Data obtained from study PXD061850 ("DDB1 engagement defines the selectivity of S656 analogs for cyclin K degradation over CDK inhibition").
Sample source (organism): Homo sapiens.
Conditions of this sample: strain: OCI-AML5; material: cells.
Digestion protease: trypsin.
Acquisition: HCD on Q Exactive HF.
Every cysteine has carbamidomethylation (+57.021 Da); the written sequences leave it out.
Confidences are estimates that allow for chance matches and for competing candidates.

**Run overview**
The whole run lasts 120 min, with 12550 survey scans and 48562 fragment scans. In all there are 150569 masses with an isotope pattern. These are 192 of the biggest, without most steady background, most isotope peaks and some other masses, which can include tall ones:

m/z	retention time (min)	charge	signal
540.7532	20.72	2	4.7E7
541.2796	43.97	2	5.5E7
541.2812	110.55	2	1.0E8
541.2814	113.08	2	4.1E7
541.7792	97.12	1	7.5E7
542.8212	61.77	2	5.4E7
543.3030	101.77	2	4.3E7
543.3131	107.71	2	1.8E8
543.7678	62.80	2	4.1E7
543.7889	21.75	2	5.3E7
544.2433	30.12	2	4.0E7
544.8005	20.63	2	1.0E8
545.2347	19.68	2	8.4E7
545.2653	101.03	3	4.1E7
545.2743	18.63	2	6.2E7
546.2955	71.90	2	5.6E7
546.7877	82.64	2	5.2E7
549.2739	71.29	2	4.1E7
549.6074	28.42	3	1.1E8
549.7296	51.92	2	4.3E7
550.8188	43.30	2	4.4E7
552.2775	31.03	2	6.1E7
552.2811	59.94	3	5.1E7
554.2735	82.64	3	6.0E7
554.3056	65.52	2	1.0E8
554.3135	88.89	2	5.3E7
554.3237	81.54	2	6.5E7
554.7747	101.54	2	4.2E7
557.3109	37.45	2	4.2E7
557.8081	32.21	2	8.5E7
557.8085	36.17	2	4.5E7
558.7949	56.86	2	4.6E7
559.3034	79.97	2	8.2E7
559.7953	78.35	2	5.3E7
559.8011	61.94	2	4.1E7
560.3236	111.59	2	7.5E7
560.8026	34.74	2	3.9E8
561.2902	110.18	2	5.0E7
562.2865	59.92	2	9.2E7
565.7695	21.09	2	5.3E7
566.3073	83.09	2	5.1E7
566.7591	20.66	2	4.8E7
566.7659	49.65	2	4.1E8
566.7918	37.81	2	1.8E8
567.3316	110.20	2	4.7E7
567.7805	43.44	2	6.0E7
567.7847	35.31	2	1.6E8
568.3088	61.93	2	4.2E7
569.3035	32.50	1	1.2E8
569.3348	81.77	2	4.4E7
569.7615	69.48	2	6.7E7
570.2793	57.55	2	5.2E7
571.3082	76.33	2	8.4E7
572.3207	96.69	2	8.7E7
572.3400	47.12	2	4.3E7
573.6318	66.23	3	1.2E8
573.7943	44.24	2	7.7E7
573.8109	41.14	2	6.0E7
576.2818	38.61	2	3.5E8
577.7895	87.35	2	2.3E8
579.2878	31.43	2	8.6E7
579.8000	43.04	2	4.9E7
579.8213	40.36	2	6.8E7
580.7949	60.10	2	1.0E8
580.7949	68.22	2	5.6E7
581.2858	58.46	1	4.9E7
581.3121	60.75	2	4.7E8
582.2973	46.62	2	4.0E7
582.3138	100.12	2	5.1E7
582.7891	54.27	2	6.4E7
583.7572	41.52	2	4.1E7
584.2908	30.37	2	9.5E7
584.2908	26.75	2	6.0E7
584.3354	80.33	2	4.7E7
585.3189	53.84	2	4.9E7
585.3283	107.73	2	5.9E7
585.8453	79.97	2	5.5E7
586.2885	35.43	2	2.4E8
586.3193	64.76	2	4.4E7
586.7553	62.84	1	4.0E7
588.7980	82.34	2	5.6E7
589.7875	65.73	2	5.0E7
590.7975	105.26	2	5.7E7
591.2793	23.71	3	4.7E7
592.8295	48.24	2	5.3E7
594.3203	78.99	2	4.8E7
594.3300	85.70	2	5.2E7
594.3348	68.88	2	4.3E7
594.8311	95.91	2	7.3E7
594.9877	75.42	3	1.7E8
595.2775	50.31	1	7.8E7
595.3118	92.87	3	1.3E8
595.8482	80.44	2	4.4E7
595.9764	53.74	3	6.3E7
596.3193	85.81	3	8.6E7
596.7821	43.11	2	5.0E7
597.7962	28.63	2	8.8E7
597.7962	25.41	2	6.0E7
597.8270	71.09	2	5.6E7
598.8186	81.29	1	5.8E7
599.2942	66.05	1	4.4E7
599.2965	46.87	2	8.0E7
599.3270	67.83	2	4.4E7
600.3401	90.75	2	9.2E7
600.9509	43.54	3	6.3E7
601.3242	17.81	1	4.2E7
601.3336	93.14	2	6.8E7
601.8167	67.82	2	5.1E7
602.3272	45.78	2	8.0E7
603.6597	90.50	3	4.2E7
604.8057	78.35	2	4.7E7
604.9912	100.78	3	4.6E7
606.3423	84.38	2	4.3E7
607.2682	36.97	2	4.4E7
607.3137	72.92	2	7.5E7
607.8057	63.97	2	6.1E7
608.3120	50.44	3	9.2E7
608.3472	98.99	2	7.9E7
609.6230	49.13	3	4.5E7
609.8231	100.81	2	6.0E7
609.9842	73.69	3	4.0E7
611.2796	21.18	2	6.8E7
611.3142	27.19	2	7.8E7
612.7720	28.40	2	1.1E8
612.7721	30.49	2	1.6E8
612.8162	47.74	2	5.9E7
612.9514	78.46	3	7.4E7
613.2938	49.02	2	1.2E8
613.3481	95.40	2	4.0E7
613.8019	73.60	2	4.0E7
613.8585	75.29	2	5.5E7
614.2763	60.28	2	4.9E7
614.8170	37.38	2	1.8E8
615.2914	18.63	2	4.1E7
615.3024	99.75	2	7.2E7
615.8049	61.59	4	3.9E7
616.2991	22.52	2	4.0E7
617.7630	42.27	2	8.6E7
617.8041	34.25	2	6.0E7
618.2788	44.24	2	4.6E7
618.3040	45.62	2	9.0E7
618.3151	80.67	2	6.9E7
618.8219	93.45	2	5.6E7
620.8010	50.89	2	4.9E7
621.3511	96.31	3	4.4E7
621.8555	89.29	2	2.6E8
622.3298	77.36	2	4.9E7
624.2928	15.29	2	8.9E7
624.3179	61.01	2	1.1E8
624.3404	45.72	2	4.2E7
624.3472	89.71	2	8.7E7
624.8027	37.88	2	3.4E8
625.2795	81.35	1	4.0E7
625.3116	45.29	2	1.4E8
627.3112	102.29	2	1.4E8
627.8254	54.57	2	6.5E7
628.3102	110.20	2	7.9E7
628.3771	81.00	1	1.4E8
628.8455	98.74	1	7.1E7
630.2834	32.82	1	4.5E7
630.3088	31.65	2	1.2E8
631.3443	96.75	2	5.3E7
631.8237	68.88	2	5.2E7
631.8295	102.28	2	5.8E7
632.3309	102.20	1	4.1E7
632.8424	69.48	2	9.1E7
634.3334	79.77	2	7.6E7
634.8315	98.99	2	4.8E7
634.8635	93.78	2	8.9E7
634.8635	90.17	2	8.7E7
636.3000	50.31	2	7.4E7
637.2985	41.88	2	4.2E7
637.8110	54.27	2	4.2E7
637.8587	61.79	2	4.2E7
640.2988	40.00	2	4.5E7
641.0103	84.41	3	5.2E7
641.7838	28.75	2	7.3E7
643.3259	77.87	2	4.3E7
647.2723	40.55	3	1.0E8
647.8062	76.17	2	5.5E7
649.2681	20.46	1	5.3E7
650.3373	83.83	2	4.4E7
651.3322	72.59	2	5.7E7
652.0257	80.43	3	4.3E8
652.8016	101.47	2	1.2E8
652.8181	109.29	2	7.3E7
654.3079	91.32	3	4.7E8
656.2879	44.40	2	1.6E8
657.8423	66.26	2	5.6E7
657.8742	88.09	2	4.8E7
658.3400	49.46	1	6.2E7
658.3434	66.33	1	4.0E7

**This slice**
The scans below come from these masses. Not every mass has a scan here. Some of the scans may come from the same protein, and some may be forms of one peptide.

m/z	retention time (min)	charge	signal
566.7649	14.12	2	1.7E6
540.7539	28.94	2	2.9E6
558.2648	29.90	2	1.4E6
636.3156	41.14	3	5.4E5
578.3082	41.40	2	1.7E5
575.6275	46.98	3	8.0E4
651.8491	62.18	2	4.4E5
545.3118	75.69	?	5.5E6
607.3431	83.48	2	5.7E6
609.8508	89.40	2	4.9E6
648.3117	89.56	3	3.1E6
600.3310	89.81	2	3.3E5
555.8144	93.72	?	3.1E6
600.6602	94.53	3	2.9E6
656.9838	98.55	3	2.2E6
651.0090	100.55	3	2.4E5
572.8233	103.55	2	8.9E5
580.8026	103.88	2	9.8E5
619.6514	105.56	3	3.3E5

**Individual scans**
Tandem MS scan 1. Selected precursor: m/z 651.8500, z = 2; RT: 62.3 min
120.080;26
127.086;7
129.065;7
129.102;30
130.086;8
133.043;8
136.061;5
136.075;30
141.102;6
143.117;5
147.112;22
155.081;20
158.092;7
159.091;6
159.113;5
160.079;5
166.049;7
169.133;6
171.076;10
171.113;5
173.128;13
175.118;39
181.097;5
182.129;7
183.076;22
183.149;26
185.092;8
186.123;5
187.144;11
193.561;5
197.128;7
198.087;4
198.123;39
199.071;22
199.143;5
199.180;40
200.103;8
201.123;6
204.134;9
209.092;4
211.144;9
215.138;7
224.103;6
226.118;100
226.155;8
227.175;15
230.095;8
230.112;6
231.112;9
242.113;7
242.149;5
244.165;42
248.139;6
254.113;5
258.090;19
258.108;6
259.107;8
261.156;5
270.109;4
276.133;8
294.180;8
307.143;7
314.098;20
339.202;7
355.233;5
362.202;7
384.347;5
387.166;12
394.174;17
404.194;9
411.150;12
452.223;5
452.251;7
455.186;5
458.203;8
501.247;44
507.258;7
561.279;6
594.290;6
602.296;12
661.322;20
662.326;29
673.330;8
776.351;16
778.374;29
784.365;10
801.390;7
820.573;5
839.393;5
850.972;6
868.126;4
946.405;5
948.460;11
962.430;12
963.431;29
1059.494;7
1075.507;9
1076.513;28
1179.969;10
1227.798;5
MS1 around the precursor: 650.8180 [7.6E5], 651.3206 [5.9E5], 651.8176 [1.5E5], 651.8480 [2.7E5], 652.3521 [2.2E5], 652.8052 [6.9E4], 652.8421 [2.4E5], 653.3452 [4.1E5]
Leading candidate: IIQFQATPCPK
Assignment confidence: 0.99
From: Recombining binding protein suppressor of hairless (RBPJ, Q06330)
Identified fragments: 501.247 y(4), 244.165 y(2), 199.180 a(2), 129.102 y(1)-H2O, 1076.513 y(9), 120.080 F immonium, 147.112 y(1), 227.175 b(2), 602.296 y(5), 387.166 y(3)-NH3, 948.460 y(8), 784.365 y(7)-NH3, 404.194 y(3), 673.330 y(6), 133.043 C(cam) immonium, 226.155 y(2)-H2O, 130.086 y(1)-NH3, 1059.494 y(9)-NH3, 801.390 y(7), 355.233 b(3)

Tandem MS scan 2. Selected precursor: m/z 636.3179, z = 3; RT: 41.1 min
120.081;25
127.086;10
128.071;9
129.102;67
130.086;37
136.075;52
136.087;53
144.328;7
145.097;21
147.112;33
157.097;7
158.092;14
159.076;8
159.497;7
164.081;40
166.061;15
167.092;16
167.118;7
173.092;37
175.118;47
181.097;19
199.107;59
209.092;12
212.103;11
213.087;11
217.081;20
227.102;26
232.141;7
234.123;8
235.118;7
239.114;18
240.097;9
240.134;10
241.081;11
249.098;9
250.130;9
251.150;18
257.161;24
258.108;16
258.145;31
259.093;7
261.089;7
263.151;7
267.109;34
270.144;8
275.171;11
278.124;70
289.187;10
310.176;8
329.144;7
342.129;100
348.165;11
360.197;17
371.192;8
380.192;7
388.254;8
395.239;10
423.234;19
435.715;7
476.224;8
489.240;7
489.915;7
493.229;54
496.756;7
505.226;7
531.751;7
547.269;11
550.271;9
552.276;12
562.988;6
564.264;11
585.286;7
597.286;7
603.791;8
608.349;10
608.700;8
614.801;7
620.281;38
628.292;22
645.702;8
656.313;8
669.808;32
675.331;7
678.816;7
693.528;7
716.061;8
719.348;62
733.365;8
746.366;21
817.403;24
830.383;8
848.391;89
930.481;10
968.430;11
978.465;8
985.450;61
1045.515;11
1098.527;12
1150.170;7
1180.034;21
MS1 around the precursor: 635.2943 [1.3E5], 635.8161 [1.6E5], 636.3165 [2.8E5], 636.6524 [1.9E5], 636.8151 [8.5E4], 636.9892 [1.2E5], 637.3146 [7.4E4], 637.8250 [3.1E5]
Leading candidate: [+26.0157]-HNPTVTGHQEQTYLQK
Assignment confidence: 0.90
From: La-related protein 4 (LARP4, Q71RC2)
Identified fragments: 278.124 b(2), 129.102 y(1)-H2O, 136.087 a(1), 136.075 Y immonium, 164.081 b(1), 130.086 y(1)-NH3, 147.112 y(1), 669.808 b(12)-H2O 2+, 258.145 y(2)-NH3, 257.161 y(2)-H2O, 628.292 b(11) 2+, 564.264 b(10) 2+, 275.171 y(2), 250.130 a(2), 733.365 b(7), 476.224 b(4), 388.254 y(3), 678.816 b(12) 2+, 435.715 b(8) 2+

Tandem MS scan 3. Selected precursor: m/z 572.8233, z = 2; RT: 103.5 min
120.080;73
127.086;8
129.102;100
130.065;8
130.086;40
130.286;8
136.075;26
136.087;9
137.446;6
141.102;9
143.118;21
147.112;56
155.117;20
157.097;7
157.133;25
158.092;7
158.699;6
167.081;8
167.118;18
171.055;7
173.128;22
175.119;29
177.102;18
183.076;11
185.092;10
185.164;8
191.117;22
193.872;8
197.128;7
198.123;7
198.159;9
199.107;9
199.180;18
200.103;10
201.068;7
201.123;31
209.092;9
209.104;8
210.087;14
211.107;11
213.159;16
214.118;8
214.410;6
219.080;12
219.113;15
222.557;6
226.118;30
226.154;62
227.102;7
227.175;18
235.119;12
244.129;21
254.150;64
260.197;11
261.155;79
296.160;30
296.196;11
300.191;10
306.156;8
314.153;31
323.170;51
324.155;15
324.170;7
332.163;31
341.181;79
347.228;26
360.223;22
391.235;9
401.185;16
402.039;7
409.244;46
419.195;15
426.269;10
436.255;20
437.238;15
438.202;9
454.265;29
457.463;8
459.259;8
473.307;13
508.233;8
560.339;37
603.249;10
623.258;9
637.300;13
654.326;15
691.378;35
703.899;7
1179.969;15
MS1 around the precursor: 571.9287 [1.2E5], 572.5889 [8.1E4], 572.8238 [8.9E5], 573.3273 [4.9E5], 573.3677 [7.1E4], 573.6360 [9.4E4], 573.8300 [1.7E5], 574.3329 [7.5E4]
Leading candidate: [+26.0157]-LNSLMSLVNK
Assignment confidence: 0.90
From: 26S proteasome non-ATPase regulatory subunit 12 (PSMD12, O00232)
Identified fragments: 129.102 y(1)-H2O, 261.155 y(2), 341.181 b(3), 254.150 b(2), 226.154 a(2), 147.112 y(1), 323.170 b(3)-H2O, 130.086 y(1)-NH3, 560.339 y(5), 691.378 y(6), 332.163 SLM internal, 314.153 SLM-H2O internal, 454.265 b(4), 360.223 y(3), 244.129 y(2)-NH3, 436.255 b(4)-H2O, 419.195 SLMS internal, 654.326 b(6)-H2O, 437.238 b(4)-NH3, 324.155 b(3)-NH3, 473.307 y(4), 426.269 a(4), 300.191 SLV internal

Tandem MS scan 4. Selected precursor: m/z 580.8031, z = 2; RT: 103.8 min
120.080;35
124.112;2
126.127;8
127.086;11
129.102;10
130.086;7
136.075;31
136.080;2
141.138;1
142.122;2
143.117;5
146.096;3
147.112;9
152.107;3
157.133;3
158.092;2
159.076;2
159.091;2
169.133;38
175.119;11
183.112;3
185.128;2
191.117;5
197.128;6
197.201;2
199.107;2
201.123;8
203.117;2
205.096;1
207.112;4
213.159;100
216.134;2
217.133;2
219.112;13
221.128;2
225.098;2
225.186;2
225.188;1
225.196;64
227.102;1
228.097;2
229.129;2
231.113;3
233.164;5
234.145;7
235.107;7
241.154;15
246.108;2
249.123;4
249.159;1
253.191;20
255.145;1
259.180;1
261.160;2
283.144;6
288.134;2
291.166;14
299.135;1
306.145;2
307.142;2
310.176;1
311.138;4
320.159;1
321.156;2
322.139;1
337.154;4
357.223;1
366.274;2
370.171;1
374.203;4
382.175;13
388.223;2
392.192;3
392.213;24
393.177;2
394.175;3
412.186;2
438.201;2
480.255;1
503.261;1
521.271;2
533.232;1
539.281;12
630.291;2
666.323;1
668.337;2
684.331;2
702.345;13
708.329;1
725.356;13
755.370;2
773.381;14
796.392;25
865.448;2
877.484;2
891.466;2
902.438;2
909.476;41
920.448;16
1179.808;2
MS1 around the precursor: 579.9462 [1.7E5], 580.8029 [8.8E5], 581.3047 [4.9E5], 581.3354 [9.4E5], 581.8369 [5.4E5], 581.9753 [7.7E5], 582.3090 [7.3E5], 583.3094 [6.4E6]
Leading candidate: [+26.0157]-TIFAYFTGSK
Assignment confidence: 0.85
From: Thioredoxin domain-containing protein 17 (TXNDC17, Q9BRA2)
Identified fragments: 213.159 a(2), 120.080 F immonium, 136.075 Y immonium, 392.213 y(4), 920.448 y(8), 241.154 b(2), 291.166 y(3), 773.381 y(7), 382.175 FAY internal, 702.345 y(6), 219.112 FA internal, 539.281 y(5), 129.102 y(1)-H2O, 147.112 y(1), 234.145 y(2), 130.086 y(1)-NH3, 235.107 AY internal, 283.144 YF-CO internal, 191.117 FA-CO internal, 233.164 IF-CO internal, 374.203 y(4)-H2O, 249.123 FT internal, 311.138 YF internal, 207.112 AY-CO internal, 231.113 FT-H2O internal, 394.175 YFT-H2O internal, 521.271 y(5)-H2O, 902.438 y(8)-H2O, 159.076 TG internal, 288.134 FTG-H2O internal, 216.134 y(2)-H2O, 261.160 IF internal, 755.370 y(7)-H2O, 221.128 FT-CO internal, 246.108 TGS internal, 684.331 y(6)-H2O, 306.145 FTG internal, 388.223 b(3), 412.186 YFT internal, 393.177 FTGS internal, 228.097 TGS-H2O internal

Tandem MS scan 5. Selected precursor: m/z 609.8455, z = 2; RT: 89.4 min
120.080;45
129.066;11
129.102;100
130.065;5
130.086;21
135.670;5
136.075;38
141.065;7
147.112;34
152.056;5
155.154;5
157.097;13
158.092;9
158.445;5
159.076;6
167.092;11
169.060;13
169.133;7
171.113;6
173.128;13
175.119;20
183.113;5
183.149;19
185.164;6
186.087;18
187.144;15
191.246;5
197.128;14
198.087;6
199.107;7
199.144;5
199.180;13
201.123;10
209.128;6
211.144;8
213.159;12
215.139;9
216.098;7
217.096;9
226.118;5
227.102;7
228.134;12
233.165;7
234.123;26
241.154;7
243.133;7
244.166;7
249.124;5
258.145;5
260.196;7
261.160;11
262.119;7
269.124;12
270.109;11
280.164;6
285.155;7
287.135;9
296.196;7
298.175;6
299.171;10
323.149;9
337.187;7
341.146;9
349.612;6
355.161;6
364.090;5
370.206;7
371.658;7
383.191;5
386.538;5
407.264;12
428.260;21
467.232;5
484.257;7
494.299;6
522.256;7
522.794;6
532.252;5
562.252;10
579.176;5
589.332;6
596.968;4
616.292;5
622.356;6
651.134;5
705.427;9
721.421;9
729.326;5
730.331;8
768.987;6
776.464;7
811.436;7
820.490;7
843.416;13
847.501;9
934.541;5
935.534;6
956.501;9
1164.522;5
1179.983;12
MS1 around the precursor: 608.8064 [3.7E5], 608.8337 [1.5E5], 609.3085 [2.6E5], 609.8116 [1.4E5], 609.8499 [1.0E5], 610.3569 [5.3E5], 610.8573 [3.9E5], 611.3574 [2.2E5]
Leading candidate: GVQSAAVQAFLK
Assignment confidence: 0.99
From: Protein SPT2 homolog (SPTY2D1, Q68D10)
Identified fragments: 129.102 a(2), 120.080 F immonium, 147.112 y(1), 130.086 y(1)-NH3, 157.097 b(2), 407.264 y(3), 299.171 AVQ internal, 847.501 y(8), 705.427 y(6), 776.464 y(7), 370.206 AAVQ internal, 285.155 b(3), 260.196 y(2), 589.332 y(5)-NH3, 355.161 b(4)-NH3, 522.794 y(10)-H2O 2+, 934.541 y(9)
Probable co-eluting peptide: GQTLVVQFTVK/2 at m/z 610.36, with 186.087 b(2), 287.135 b(3), 494.299 y(4), 622.356 y(5), 721.421 y(6), 820.490 y(7)

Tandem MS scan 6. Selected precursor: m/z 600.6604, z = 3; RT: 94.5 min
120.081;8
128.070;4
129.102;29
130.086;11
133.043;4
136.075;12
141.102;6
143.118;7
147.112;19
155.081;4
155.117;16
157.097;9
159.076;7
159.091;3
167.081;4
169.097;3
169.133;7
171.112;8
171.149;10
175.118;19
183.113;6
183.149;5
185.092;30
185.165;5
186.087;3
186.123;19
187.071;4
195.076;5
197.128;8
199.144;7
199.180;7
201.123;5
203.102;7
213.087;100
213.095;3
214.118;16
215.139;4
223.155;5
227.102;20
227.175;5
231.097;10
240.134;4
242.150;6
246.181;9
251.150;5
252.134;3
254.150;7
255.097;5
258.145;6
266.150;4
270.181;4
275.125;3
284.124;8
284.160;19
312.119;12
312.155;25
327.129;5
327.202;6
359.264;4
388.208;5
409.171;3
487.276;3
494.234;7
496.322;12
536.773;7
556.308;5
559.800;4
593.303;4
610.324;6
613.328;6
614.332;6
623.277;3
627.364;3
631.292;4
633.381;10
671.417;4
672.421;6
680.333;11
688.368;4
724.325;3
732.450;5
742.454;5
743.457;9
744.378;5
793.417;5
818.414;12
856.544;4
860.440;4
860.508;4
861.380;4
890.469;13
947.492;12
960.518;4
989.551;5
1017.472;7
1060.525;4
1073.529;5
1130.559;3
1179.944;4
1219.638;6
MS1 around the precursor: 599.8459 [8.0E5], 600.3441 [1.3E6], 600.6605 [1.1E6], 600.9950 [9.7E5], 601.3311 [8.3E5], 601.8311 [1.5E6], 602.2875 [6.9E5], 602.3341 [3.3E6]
Leading candidate: [+26.0157]-EGVIGVTEEQVHHIVK
Assignment confidence: 0.90
From: SUN domain-containing protein 2 (SUN2, Q9UH99)
Identified fragments: 213.087 b(2), 185.092 a(2), 129.102 y(1)-H2O, 312.155 b(3), 284.160 a(3), 147.112 y(1), 496.322 y(4), 130.086 y(1)-NH3, 633.381 y(5), 246.181 y(2), 494.234 EQVH internal, 1219.638 y(10), 610.324 y(10) 2+, 327.202 GVIG internal, 258.145 GVT internal, 989.551 y(8), 195.076 b(2)-H2O, 732.450 y(6), 388.208 HHI internal, 688.368 y(12) 2+, 240.134 GVT-H2O internal, 860.508 y(7), 559.800 y(9) 2+, 359.264 y(3), 128.070 a(1), 270.181 GVI internal, 487.276 VHHI internal

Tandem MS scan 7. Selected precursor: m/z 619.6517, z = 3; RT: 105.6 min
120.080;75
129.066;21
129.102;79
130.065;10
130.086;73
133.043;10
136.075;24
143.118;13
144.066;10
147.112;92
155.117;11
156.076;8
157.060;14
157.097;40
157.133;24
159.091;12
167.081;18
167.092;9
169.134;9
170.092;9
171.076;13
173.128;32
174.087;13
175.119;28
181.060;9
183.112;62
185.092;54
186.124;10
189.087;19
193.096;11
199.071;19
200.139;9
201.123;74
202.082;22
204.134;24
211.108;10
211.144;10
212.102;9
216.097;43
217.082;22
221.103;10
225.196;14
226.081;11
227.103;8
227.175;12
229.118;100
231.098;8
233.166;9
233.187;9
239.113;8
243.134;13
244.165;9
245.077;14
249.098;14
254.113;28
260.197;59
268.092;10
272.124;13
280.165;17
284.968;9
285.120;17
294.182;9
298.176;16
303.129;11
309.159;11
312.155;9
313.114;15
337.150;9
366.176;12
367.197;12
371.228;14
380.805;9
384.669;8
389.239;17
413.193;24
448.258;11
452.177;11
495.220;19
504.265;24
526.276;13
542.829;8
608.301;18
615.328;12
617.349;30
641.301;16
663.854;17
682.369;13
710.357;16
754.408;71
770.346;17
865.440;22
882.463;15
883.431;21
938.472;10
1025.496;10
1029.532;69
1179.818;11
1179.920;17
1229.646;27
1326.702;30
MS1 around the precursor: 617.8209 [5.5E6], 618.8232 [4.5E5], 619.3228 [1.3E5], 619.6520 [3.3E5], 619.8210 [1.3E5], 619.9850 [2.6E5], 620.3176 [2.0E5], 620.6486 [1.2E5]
Leading candidate: LDTNSPSIFQHLDELK
Assignment confidence: 0.99
From: Neurobeachin-like protein 2 (NBEAL2, Q6ZNJ1)
Identified fragments: 229.118 b(2), 147.112 y(1), 129.102 y(1)-H2O, 120.080 F immonium, 201.123 a(2), 130.086 y(1)-NH3, 754.408 y(6), 1029.532 y(8), 260.197 y(2), 617.349 y(5), 1326.702 y(11), 254.113 SPS-H2O internal, 1229.646 y(10), 504.265 y(4), 413.193 FQH internal, 865.440 y(7)-NH3, 495.220 HLDE internal, 389.239 y(3), 663.854 y(11) 2+, 285.120 TNS-H2O internal, 280.165 PSI-H2O internal, 298.176 PSI internal, 710.357 PSIFQH internal, 882.463 y(7), 371.228 y(3)-H2O, 526.276 IFQH internal, 272.124 SPS internal, 615.328 y(10) 2+, 366.176 HLD internal, 303.129 TNS internal, 211.108 b(2)-H2O, 312.155 b(3)-H2O

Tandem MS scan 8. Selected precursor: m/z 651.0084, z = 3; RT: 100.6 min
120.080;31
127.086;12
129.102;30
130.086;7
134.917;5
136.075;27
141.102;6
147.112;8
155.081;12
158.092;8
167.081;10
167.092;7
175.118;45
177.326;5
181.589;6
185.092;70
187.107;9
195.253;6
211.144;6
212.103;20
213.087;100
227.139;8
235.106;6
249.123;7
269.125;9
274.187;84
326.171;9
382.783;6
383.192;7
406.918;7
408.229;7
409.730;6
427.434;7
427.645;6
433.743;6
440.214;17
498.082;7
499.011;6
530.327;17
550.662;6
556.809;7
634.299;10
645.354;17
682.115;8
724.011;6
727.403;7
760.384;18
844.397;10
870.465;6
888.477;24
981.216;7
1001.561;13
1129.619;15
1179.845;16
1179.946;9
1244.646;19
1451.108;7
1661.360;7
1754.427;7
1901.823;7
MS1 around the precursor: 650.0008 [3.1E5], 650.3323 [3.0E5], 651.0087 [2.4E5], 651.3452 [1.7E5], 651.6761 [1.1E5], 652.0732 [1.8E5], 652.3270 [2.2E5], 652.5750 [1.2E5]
Leading candidate: [+26.0157]-ADIGPNLDQLKDDEILR
Assignment confidence: 0.90
From: DNA excision repair protein ERCC-6-like (ERCC6L, Q2NKX8)
Identified fragments: 213.087 b(2), 185.092 a(2), 175.118 y(1), 888.477 y(7), 212.103 PN internal, 1244.646 y(10), 760.384 y(6), 530.327 y(4), 645.354 y(5), 440.214 PNLD internal, 1129.619 y(9), 1001.561 y(8), 127.086 GP-CO internal, 155.081 GP internal, 326.171 b(3), 269.125 GPN internal, 158.092 y(1)-NH3, 383.192 b(4), 870.465 y(7)-H2O

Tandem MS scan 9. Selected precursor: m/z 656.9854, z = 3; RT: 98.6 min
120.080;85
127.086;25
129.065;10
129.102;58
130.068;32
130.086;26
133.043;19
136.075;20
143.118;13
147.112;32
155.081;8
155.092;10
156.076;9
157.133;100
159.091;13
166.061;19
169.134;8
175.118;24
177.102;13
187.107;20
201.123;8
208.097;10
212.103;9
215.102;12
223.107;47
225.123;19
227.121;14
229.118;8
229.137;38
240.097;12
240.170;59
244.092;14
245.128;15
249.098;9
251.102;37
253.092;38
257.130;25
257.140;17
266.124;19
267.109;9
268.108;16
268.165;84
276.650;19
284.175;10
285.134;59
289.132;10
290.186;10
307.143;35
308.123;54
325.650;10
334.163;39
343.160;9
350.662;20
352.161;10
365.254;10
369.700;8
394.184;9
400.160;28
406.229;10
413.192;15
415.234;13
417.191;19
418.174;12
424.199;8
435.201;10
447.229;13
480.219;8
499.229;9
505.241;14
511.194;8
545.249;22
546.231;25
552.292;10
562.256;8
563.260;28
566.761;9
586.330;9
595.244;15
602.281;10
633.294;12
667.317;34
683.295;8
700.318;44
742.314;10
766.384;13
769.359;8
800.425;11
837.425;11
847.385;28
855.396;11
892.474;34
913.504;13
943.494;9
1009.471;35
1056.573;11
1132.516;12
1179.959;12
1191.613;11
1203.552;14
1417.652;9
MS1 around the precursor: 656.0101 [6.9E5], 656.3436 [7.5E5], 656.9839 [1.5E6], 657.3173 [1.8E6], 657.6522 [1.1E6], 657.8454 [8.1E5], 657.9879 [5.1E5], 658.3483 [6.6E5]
Leading candidate: [+26.0157]-LQFHDVAGDIFHQQCK
Assignment confidence: 0.85
From: Glucose-6-phosphate 1-dehydrogenase (G6PD, P11413)
Identified fragments: 120.080 F immonium, 268.165 b(2), 240.170 a(2), 129.102 y(1)-H2O, 700.318 y(5), 334.163 b(5) 2+, 1009.471 b(9), 307.143 y(2), 667.317 b(5), 147.112 y(1), 563.260 y(4), 400.160 FHD internal, 847.385 y(6), 130.086 y(1)-NH3, 546.231 y(4)-NH3, 545.249 y(4)-H2O, 350.662 y(5) 2+, 417.191 y(3)-H2O, 276.650 b(4) 2+, 133.043 C(cam) immonium, 413.192 QFH internal, 1203.552 y(10), 244.092 AGD internal, 505.241 b(9) 2+, 415.234 b(3), 766.384 b(6), 418.174 y(3)-NH3, 1132.516 y(9), 837.425 b(7), 352.161 HDV internal, 435.201 y(3), 325.650 b(5)-NH3 2+, 552.292 b(4), 602.281 y(10) 2+, 289.132 y(2)-H2O, 499.229 FHDV internal, 394.184 HQQ internal, 343.160 DVAG internal, 566.761 y(9) 2+, 1417.652 y(12), 424.199 y(6) 2+, 683.295 y(5)-NH3

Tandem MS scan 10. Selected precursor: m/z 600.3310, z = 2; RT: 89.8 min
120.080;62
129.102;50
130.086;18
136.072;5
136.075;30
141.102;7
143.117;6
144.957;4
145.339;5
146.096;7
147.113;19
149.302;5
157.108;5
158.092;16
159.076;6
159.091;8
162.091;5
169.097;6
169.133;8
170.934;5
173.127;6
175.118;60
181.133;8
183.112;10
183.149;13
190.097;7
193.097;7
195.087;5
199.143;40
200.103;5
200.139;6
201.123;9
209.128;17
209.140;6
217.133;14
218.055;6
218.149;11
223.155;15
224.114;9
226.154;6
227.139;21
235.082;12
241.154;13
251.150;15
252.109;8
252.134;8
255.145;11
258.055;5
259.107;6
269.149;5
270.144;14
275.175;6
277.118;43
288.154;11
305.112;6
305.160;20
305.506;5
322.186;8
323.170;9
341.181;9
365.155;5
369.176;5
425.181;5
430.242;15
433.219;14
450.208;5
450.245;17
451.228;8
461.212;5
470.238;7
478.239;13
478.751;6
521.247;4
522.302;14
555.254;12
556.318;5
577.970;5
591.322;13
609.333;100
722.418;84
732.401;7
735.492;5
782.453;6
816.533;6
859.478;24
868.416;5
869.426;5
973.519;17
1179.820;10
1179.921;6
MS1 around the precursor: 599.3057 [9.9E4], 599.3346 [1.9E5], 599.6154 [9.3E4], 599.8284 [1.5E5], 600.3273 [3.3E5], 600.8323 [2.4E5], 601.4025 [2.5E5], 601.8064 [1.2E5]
Leading candidate: [+26.0157]-LSNHISSLFR
Assignment confidence: 0.90
From: Glucose-6-phosphate 1-dehydrogenase (G6PD, P11413)
Identified fragments: 609.333 y(5), 722.418 y(6), 120.080 F immonium, 175.118 y(1), 199.143 a(2), 859.478 y(7), 227.139 b(2), 305.160 y(2)-NH3, 973.519 y(8), 209.128 b(2)-H2O, 450.245 a(4), 158.092 y(1)-NH3, 430.242 y(7) 2+, 251.150 HI internal, 223.155 HI-CO internal, 270.144 ISS-H2O internal, 522.302 y(4), 591.322 b(5), 478.239 b(4), 288.154 ISS internal, 183.112 IS-H2O internal, 341.181 b(3), 323.170 b(3)-H2O, 201.123 IS internal, 224.114 NH-CO internal, 252.109 NH internal, 322.186 y(2), 173.127 IS-CO internal, 478.751 y(8)-NH3 2+, 157.108 y(1)-H2O, 461.212 b(4)-NH3

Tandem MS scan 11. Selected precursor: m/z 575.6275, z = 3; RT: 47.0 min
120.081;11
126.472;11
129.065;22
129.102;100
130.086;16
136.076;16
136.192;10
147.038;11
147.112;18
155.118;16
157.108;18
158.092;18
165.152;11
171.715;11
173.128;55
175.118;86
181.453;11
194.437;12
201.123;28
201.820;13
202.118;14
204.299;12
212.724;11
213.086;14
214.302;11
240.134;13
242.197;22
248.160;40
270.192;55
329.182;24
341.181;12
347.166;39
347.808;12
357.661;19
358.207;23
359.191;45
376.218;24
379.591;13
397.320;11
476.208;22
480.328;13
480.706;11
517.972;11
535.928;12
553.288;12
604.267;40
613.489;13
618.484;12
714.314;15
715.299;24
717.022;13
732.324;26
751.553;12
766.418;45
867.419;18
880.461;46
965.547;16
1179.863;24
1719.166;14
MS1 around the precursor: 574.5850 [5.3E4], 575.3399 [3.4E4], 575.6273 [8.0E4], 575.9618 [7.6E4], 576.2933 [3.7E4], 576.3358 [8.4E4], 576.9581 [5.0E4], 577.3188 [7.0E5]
Leading candidate: RIPLGNDNIQQEGDR
Assignment confidence: 0.99
From: SR-related and CTD-associated factor 8 (SCAF8, Q9UPN6)
Identified fragments: 175.118 y(1), 270.192 b(2), 880.461 b(8), 766.418 b(7), 604.267 y(5), 347.166 y(3), 732.324 y(6), 715.299 y(6)-NH3, 242.197 a(2), 476.208 y(4), 357.661 y(6)-H2O 2+, 157.108 y(1)-H2O, 158.092 y(1)-NH3, 714.314 y(6)-H2O, 480.328 b(4)

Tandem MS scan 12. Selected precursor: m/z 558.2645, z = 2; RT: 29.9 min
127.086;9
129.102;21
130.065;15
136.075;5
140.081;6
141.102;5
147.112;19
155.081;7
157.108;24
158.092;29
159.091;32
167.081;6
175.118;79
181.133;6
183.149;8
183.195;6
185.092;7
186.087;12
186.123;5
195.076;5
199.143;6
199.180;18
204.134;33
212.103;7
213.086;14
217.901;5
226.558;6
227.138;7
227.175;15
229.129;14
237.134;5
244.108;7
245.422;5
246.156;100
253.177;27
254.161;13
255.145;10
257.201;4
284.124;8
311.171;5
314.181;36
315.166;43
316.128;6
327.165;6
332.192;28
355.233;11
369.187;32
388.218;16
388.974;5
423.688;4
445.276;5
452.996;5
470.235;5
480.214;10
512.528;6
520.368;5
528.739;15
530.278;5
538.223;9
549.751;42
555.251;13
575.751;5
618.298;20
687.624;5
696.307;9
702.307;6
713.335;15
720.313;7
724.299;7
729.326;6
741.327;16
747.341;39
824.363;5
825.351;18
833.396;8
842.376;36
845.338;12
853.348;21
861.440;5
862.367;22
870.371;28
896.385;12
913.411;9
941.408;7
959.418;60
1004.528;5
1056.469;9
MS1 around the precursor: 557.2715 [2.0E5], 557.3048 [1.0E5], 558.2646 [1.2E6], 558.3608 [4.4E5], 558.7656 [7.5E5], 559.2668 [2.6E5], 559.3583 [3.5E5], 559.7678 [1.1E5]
Leading candidate: RPDEGWEAR
Assignment confidence: 0.99
From: SUN domain-containing protein 2 (SUN2, Q9UH99)
Identified fragments: 246.156 y(2), 175.118 y(1), 959.418 y(8), 549.751 precursor-NH3 2+, 747.341 y(6), 842.376 a(7), 369.187 b(3), 159.091 W immonium, 158.092 y(1)-NH3, 870.371 b(7), 157.108 y(1)-H2O, 862.367 y(7), 853.348 b(7)-NH3, 618.298 y(5), 741.327 b(6), 713.335 a(6), 213.086 PD internal, 229.129 y(2)-NH3, 254.161 b(2), 555.251 b(5), 845.338 y(7)-NH3, 480.214 y(8) 2+, 538.223 b(5)-NH3, 913.411 a(8), 185.092 PD-CO internal, 244.108 GW internal, 941.408 b(8), 724.299 b(6)-NH3, 316.128 WE internal, 729.326 y(6)-H2O, 237.134 b(2)-NH3

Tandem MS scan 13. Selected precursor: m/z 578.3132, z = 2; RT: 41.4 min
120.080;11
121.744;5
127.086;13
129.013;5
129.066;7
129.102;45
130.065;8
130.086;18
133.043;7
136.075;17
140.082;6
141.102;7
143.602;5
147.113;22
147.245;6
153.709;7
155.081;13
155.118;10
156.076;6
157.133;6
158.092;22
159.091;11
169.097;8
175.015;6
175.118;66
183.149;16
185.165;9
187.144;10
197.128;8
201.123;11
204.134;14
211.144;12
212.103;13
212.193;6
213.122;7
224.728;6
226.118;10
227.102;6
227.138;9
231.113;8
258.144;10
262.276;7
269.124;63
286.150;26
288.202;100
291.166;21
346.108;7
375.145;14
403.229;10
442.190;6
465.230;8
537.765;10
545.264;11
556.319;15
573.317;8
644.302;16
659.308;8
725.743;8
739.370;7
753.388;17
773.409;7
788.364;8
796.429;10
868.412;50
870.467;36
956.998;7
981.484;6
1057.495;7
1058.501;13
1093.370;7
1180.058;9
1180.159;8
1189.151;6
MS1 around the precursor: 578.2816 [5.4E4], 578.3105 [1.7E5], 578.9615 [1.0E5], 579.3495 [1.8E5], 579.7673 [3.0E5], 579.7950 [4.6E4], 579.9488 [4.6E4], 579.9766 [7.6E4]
Leading candidate: ERPLAADDLR
Assignment confidence: 0.90
From: Neurobeachin-like protein 2 (NBEAL2, Q6ZNJ1)
Identified fragments: 288.202 y(2), 175.118 y(1), 269.124 b(2)-NH3, 868.412 b(8), 870.467 y(8), 286.150 b(2), 158.092 y(1)-NH3, 753.388 b(7), 403.229 y(3), 773.409 y(7)

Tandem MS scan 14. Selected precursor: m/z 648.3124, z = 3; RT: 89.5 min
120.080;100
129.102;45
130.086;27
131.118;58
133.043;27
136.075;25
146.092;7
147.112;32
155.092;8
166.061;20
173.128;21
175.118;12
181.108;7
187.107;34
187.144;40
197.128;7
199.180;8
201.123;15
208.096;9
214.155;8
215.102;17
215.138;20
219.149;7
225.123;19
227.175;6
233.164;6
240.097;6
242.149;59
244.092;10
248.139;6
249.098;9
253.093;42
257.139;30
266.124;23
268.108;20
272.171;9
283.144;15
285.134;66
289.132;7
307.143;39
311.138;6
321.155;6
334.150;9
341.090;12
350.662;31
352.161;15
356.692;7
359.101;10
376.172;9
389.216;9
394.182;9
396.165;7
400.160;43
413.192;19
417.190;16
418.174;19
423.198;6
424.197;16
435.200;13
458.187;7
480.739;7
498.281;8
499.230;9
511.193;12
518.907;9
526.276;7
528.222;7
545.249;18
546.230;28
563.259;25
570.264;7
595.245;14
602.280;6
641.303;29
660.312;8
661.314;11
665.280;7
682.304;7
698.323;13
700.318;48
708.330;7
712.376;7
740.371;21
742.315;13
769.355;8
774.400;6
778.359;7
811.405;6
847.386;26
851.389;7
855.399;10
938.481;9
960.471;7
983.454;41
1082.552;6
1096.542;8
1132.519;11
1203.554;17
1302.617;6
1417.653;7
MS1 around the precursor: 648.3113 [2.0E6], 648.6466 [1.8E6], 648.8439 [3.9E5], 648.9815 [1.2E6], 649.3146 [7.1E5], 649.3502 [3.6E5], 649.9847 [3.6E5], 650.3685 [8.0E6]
Compared with scan 9, the neutral mass is about 26.02 Da lighter. Shared peaks include scan 9's y(5), y(5) 2+, y(6), y(6) 2+, y(9), y(10), y(10) 2+ and y(12). Shifted by that mass, divided by the ion's charge: scan 9's b(2) to 242.149, b(3) to 389.216, b(4) to 526.276, b(5) to 641.303, b(5) 2+ to 321.155.
Leading candidate: LQFHDVAGDIFHQQCK
Assignment confidence: 0.99
From: Glucose-6-phosphate 1-dehydrogenase (G6PD, P11413)
Identified fragments: 120.080 F immonium, 285.134 FH internal, 242.149 b(2), 700.318 y(5), 129.102 y(1)-H2O, 400.160 FHD internal, 253.093 HD internal, 983.454 b(9), 307.143 y(2), 187.107 DV-CO internal, 147.112 y(1), 350.662 y(5) 2+, 257.139 FH-CO internal, 641.303 b(5), 546.230 y(4)-NH3, 133.043 C(cam) immonium, 130.086 y(1)-NH3, 847.386 y(6), 563.259 y(4), 266.124 HQ internal, 740.371 b(6), 413.192 QFH internal, 418.174 y(3)-NH3, 225.123 b(2)-NH3, 545.249 y(4)-H2O, 215.102 DV internal, 1203.554 y(10), 424.197 y(6) 2+, 417.190 y(3)-H2O, 352.161 HDV internal, 435.200 y(3), 1132.519 y(9), 244.092 AGD internal, 394.182 HQQ internal, 499.230 FHDV internal, 518.907 y(13) 3+, 389.216 b(3), 1096.542 b(10), 214.155 a(2), 498.281 a(4), 289.132 y(2)-H2O, 960.471 y(7), 526.276 b(4), 480.739 y(7) 2+, 712.376 a(6), 528.222 QFHD internal, 851.389 y(14) 2+, 1417.653 y(12), 423.198 HDVA internal, 1302.617 y(11), 602.280 y(10) 2+, 321.155 b(5) 2+, 811.405 b(7)

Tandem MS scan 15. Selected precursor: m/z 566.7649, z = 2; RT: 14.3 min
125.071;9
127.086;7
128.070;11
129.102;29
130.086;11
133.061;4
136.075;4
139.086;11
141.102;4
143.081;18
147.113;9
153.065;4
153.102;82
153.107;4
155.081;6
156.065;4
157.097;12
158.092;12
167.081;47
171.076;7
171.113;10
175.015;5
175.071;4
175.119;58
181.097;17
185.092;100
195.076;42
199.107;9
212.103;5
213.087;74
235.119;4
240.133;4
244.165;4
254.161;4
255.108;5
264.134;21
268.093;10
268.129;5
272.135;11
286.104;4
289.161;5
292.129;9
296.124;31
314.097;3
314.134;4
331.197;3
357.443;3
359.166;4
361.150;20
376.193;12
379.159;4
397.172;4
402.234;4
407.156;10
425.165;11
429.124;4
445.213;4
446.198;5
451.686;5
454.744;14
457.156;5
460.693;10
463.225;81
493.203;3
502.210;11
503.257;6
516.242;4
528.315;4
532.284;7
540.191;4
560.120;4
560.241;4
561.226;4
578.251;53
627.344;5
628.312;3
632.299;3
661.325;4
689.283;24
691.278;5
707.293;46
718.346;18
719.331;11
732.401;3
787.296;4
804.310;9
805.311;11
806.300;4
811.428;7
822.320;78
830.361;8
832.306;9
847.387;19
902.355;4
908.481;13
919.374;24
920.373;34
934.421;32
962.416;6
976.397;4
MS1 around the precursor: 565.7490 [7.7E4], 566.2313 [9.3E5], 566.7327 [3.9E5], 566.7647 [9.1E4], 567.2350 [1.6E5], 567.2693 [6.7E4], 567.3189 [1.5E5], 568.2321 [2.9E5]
Leading candidate: TPSEGEAGTQR
Assignment confidence: 0.90
From: Valine--tRNA ligase, mitochondrial (VARS2, Q5ST30)
Identified fragments: 175.119 y(1), 934.421 y(9), 847.387 y(8), 718.346 y(7), 181.097 b(2)-H2O, 158.092 y(1)-NH3, 171.113 a(2), 199.107 b(2), 532.284 y(5), 268.129 b(3)-H2O, 661.325 y(6), 516.242 y(10) 2+, 397.172 b(4)-H2O

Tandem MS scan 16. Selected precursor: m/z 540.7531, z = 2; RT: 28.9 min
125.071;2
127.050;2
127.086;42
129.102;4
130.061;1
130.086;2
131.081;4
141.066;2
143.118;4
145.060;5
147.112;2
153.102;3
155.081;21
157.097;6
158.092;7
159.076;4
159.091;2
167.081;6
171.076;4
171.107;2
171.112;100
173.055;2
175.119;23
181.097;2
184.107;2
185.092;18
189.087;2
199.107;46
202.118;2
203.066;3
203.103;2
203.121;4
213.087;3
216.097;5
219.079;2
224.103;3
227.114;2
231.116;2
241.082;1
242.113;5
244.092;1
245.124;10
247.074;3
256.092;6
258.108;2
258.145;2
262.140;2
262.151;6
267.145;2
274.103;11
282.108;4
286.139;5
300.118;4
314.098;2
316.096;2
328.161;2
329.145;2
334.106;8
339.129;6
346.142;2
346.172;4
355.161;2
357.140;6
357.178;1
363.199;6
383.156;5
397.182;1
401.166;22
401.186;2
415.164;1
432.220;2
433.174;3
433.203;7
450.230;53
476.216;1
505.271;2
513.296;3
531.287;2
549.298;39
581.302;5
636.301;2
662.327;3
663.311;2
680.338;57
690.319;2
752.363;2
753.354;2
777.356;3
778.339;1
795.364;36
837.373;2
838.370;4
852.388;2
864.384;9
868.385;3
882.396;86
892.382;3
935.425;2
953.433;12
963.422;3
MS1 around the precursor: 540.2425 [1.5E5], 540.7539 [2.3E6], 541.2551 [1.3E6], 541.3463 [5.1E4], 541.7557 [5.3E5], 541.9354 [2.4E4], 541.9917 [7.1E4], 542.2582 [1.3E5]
Leading candidate: [+26.0157]-TASDMVSTSR
Assignment confidence: 0.85
From: 26S proteasome non-ATPase regulatory subunit 12 (PSMD12, O00232)
Identified fragments: 171.112 a(2), 882.396 y(8), 680.338 y(6), 450.230 y(4), 199.107 b(2), 549.298 y(5), 795.364 y(7), 175.119 y(1), 401.166 b(4), 953.433 y(9), 274.103 ASD internal, 245.124 y(2)-NH3, 864.384 y(8)-H2O, 334.106 SDM internal, 158.092 y(1)-NH3, 433.203 y(4)-NH3, 262.151 y(2), 363.199 y(3), 256.092 ASD-H2O internal, 383.156 b(4)-H2O, 286.139 b(3), 346.172 y(3)-NH3, 203.121 MV-CO internal, 171.076 ST-H2O internal, 131.081 AS-CO internal, 159.076 AS internal, 433.174 SDMV internal, 247.074 DM internal, 662.327 y(6)-H2O, 777.356 y(7)-H2O, 203.066 SD internal, 935.425 y(9)-H2O, 346.142 DMV internal, 219.079 DM-CO internal, 432.220 y(4)-H2O, 316.096 SDM-H2O internal, 181.097 b(2)-H2O, 258.145 a(3), 531.287 y(5)-H2O, 663.311 y(6)-NH3, 231.116 MV internal, 189.087 ST internal, 141.066 AS-H2O internal, 778.339 y(7)-NH3

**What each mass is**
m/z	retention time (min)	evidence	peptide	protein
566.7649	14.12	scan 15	TPSEGEAGTQR	VARS2
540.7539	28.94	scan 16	[+26.0157]-TASDMVSTSR	PSMD12
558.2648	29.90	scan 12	RPDEGWEAR	SUN2
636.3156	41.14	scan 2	[+26.0157]-HNPTVTGHQEQTYLQK	LARP4
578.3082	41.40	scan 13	ERPLAADDLR	NBEAL2
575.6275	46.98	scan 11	RIPLGNDNIQQEGDR	SCAF8
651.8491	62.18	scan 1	IIQFQATPCPK	RBPJ
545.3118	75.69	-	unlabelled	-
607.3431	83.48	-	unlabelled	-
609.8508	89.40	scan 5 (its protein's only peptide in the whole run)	GVQSAAVQAFLK	SPTY2D1 (rests on one peptide)
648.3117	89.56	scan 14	LQFHDVAGDIFHQQCK	G6PD
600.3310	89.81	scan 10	[+26.0157]-LSNHISSLFR	G6PD
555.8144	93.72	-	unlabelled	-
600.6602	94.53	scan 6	[+26.0157]-EGVIGVTEEQVHHIVK	SUN2
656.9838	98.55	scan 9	[+26.0157]-LQFHDVAGDIFHQQCK	G6PD
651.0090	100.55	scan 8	[+26.0157]-ADIGPNLDQLKDDEILR	ERCC6L
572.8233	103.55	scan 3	[+26.0157]-LNSLMSLVNK	PSMD12
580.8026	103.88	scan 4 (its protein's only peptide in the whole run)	[+26.0157]-TIFAYFTGSK	TXNDC17 (rests on one peptide)
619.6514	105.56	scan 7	LDTNSPSIFQHLDELK	NBEAL2

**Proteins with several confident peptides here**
- Scans 3 and 16: 2 peptides of 26S proteasome non-ATPase regulatory subunit 12 (PSMD12, O00232). These scans cover residues 56-65 and 432-441 of its 456 residues.
- Scans 6 and 12: 2 peptides of SUN domain-containing protein 2 (SUN2, Q9UH99). These scans cover residues 256-264 and 518-533 of its 717 residues.
- Scans 7 and 13: 2 peptides of Neurobeachin-like protein 2 (NBEAL2, Q6ZNJ1). These scans cover residues 1078-1087 and 2358-2373 of its 2754 residues.
- Scans 9, 10 and 14: 2 peptides of Glucose-6-phosphate 1-dehydrogenase (G6PD, P11413). These scans cover residues 183-192 and 371-386 of its 515 residues.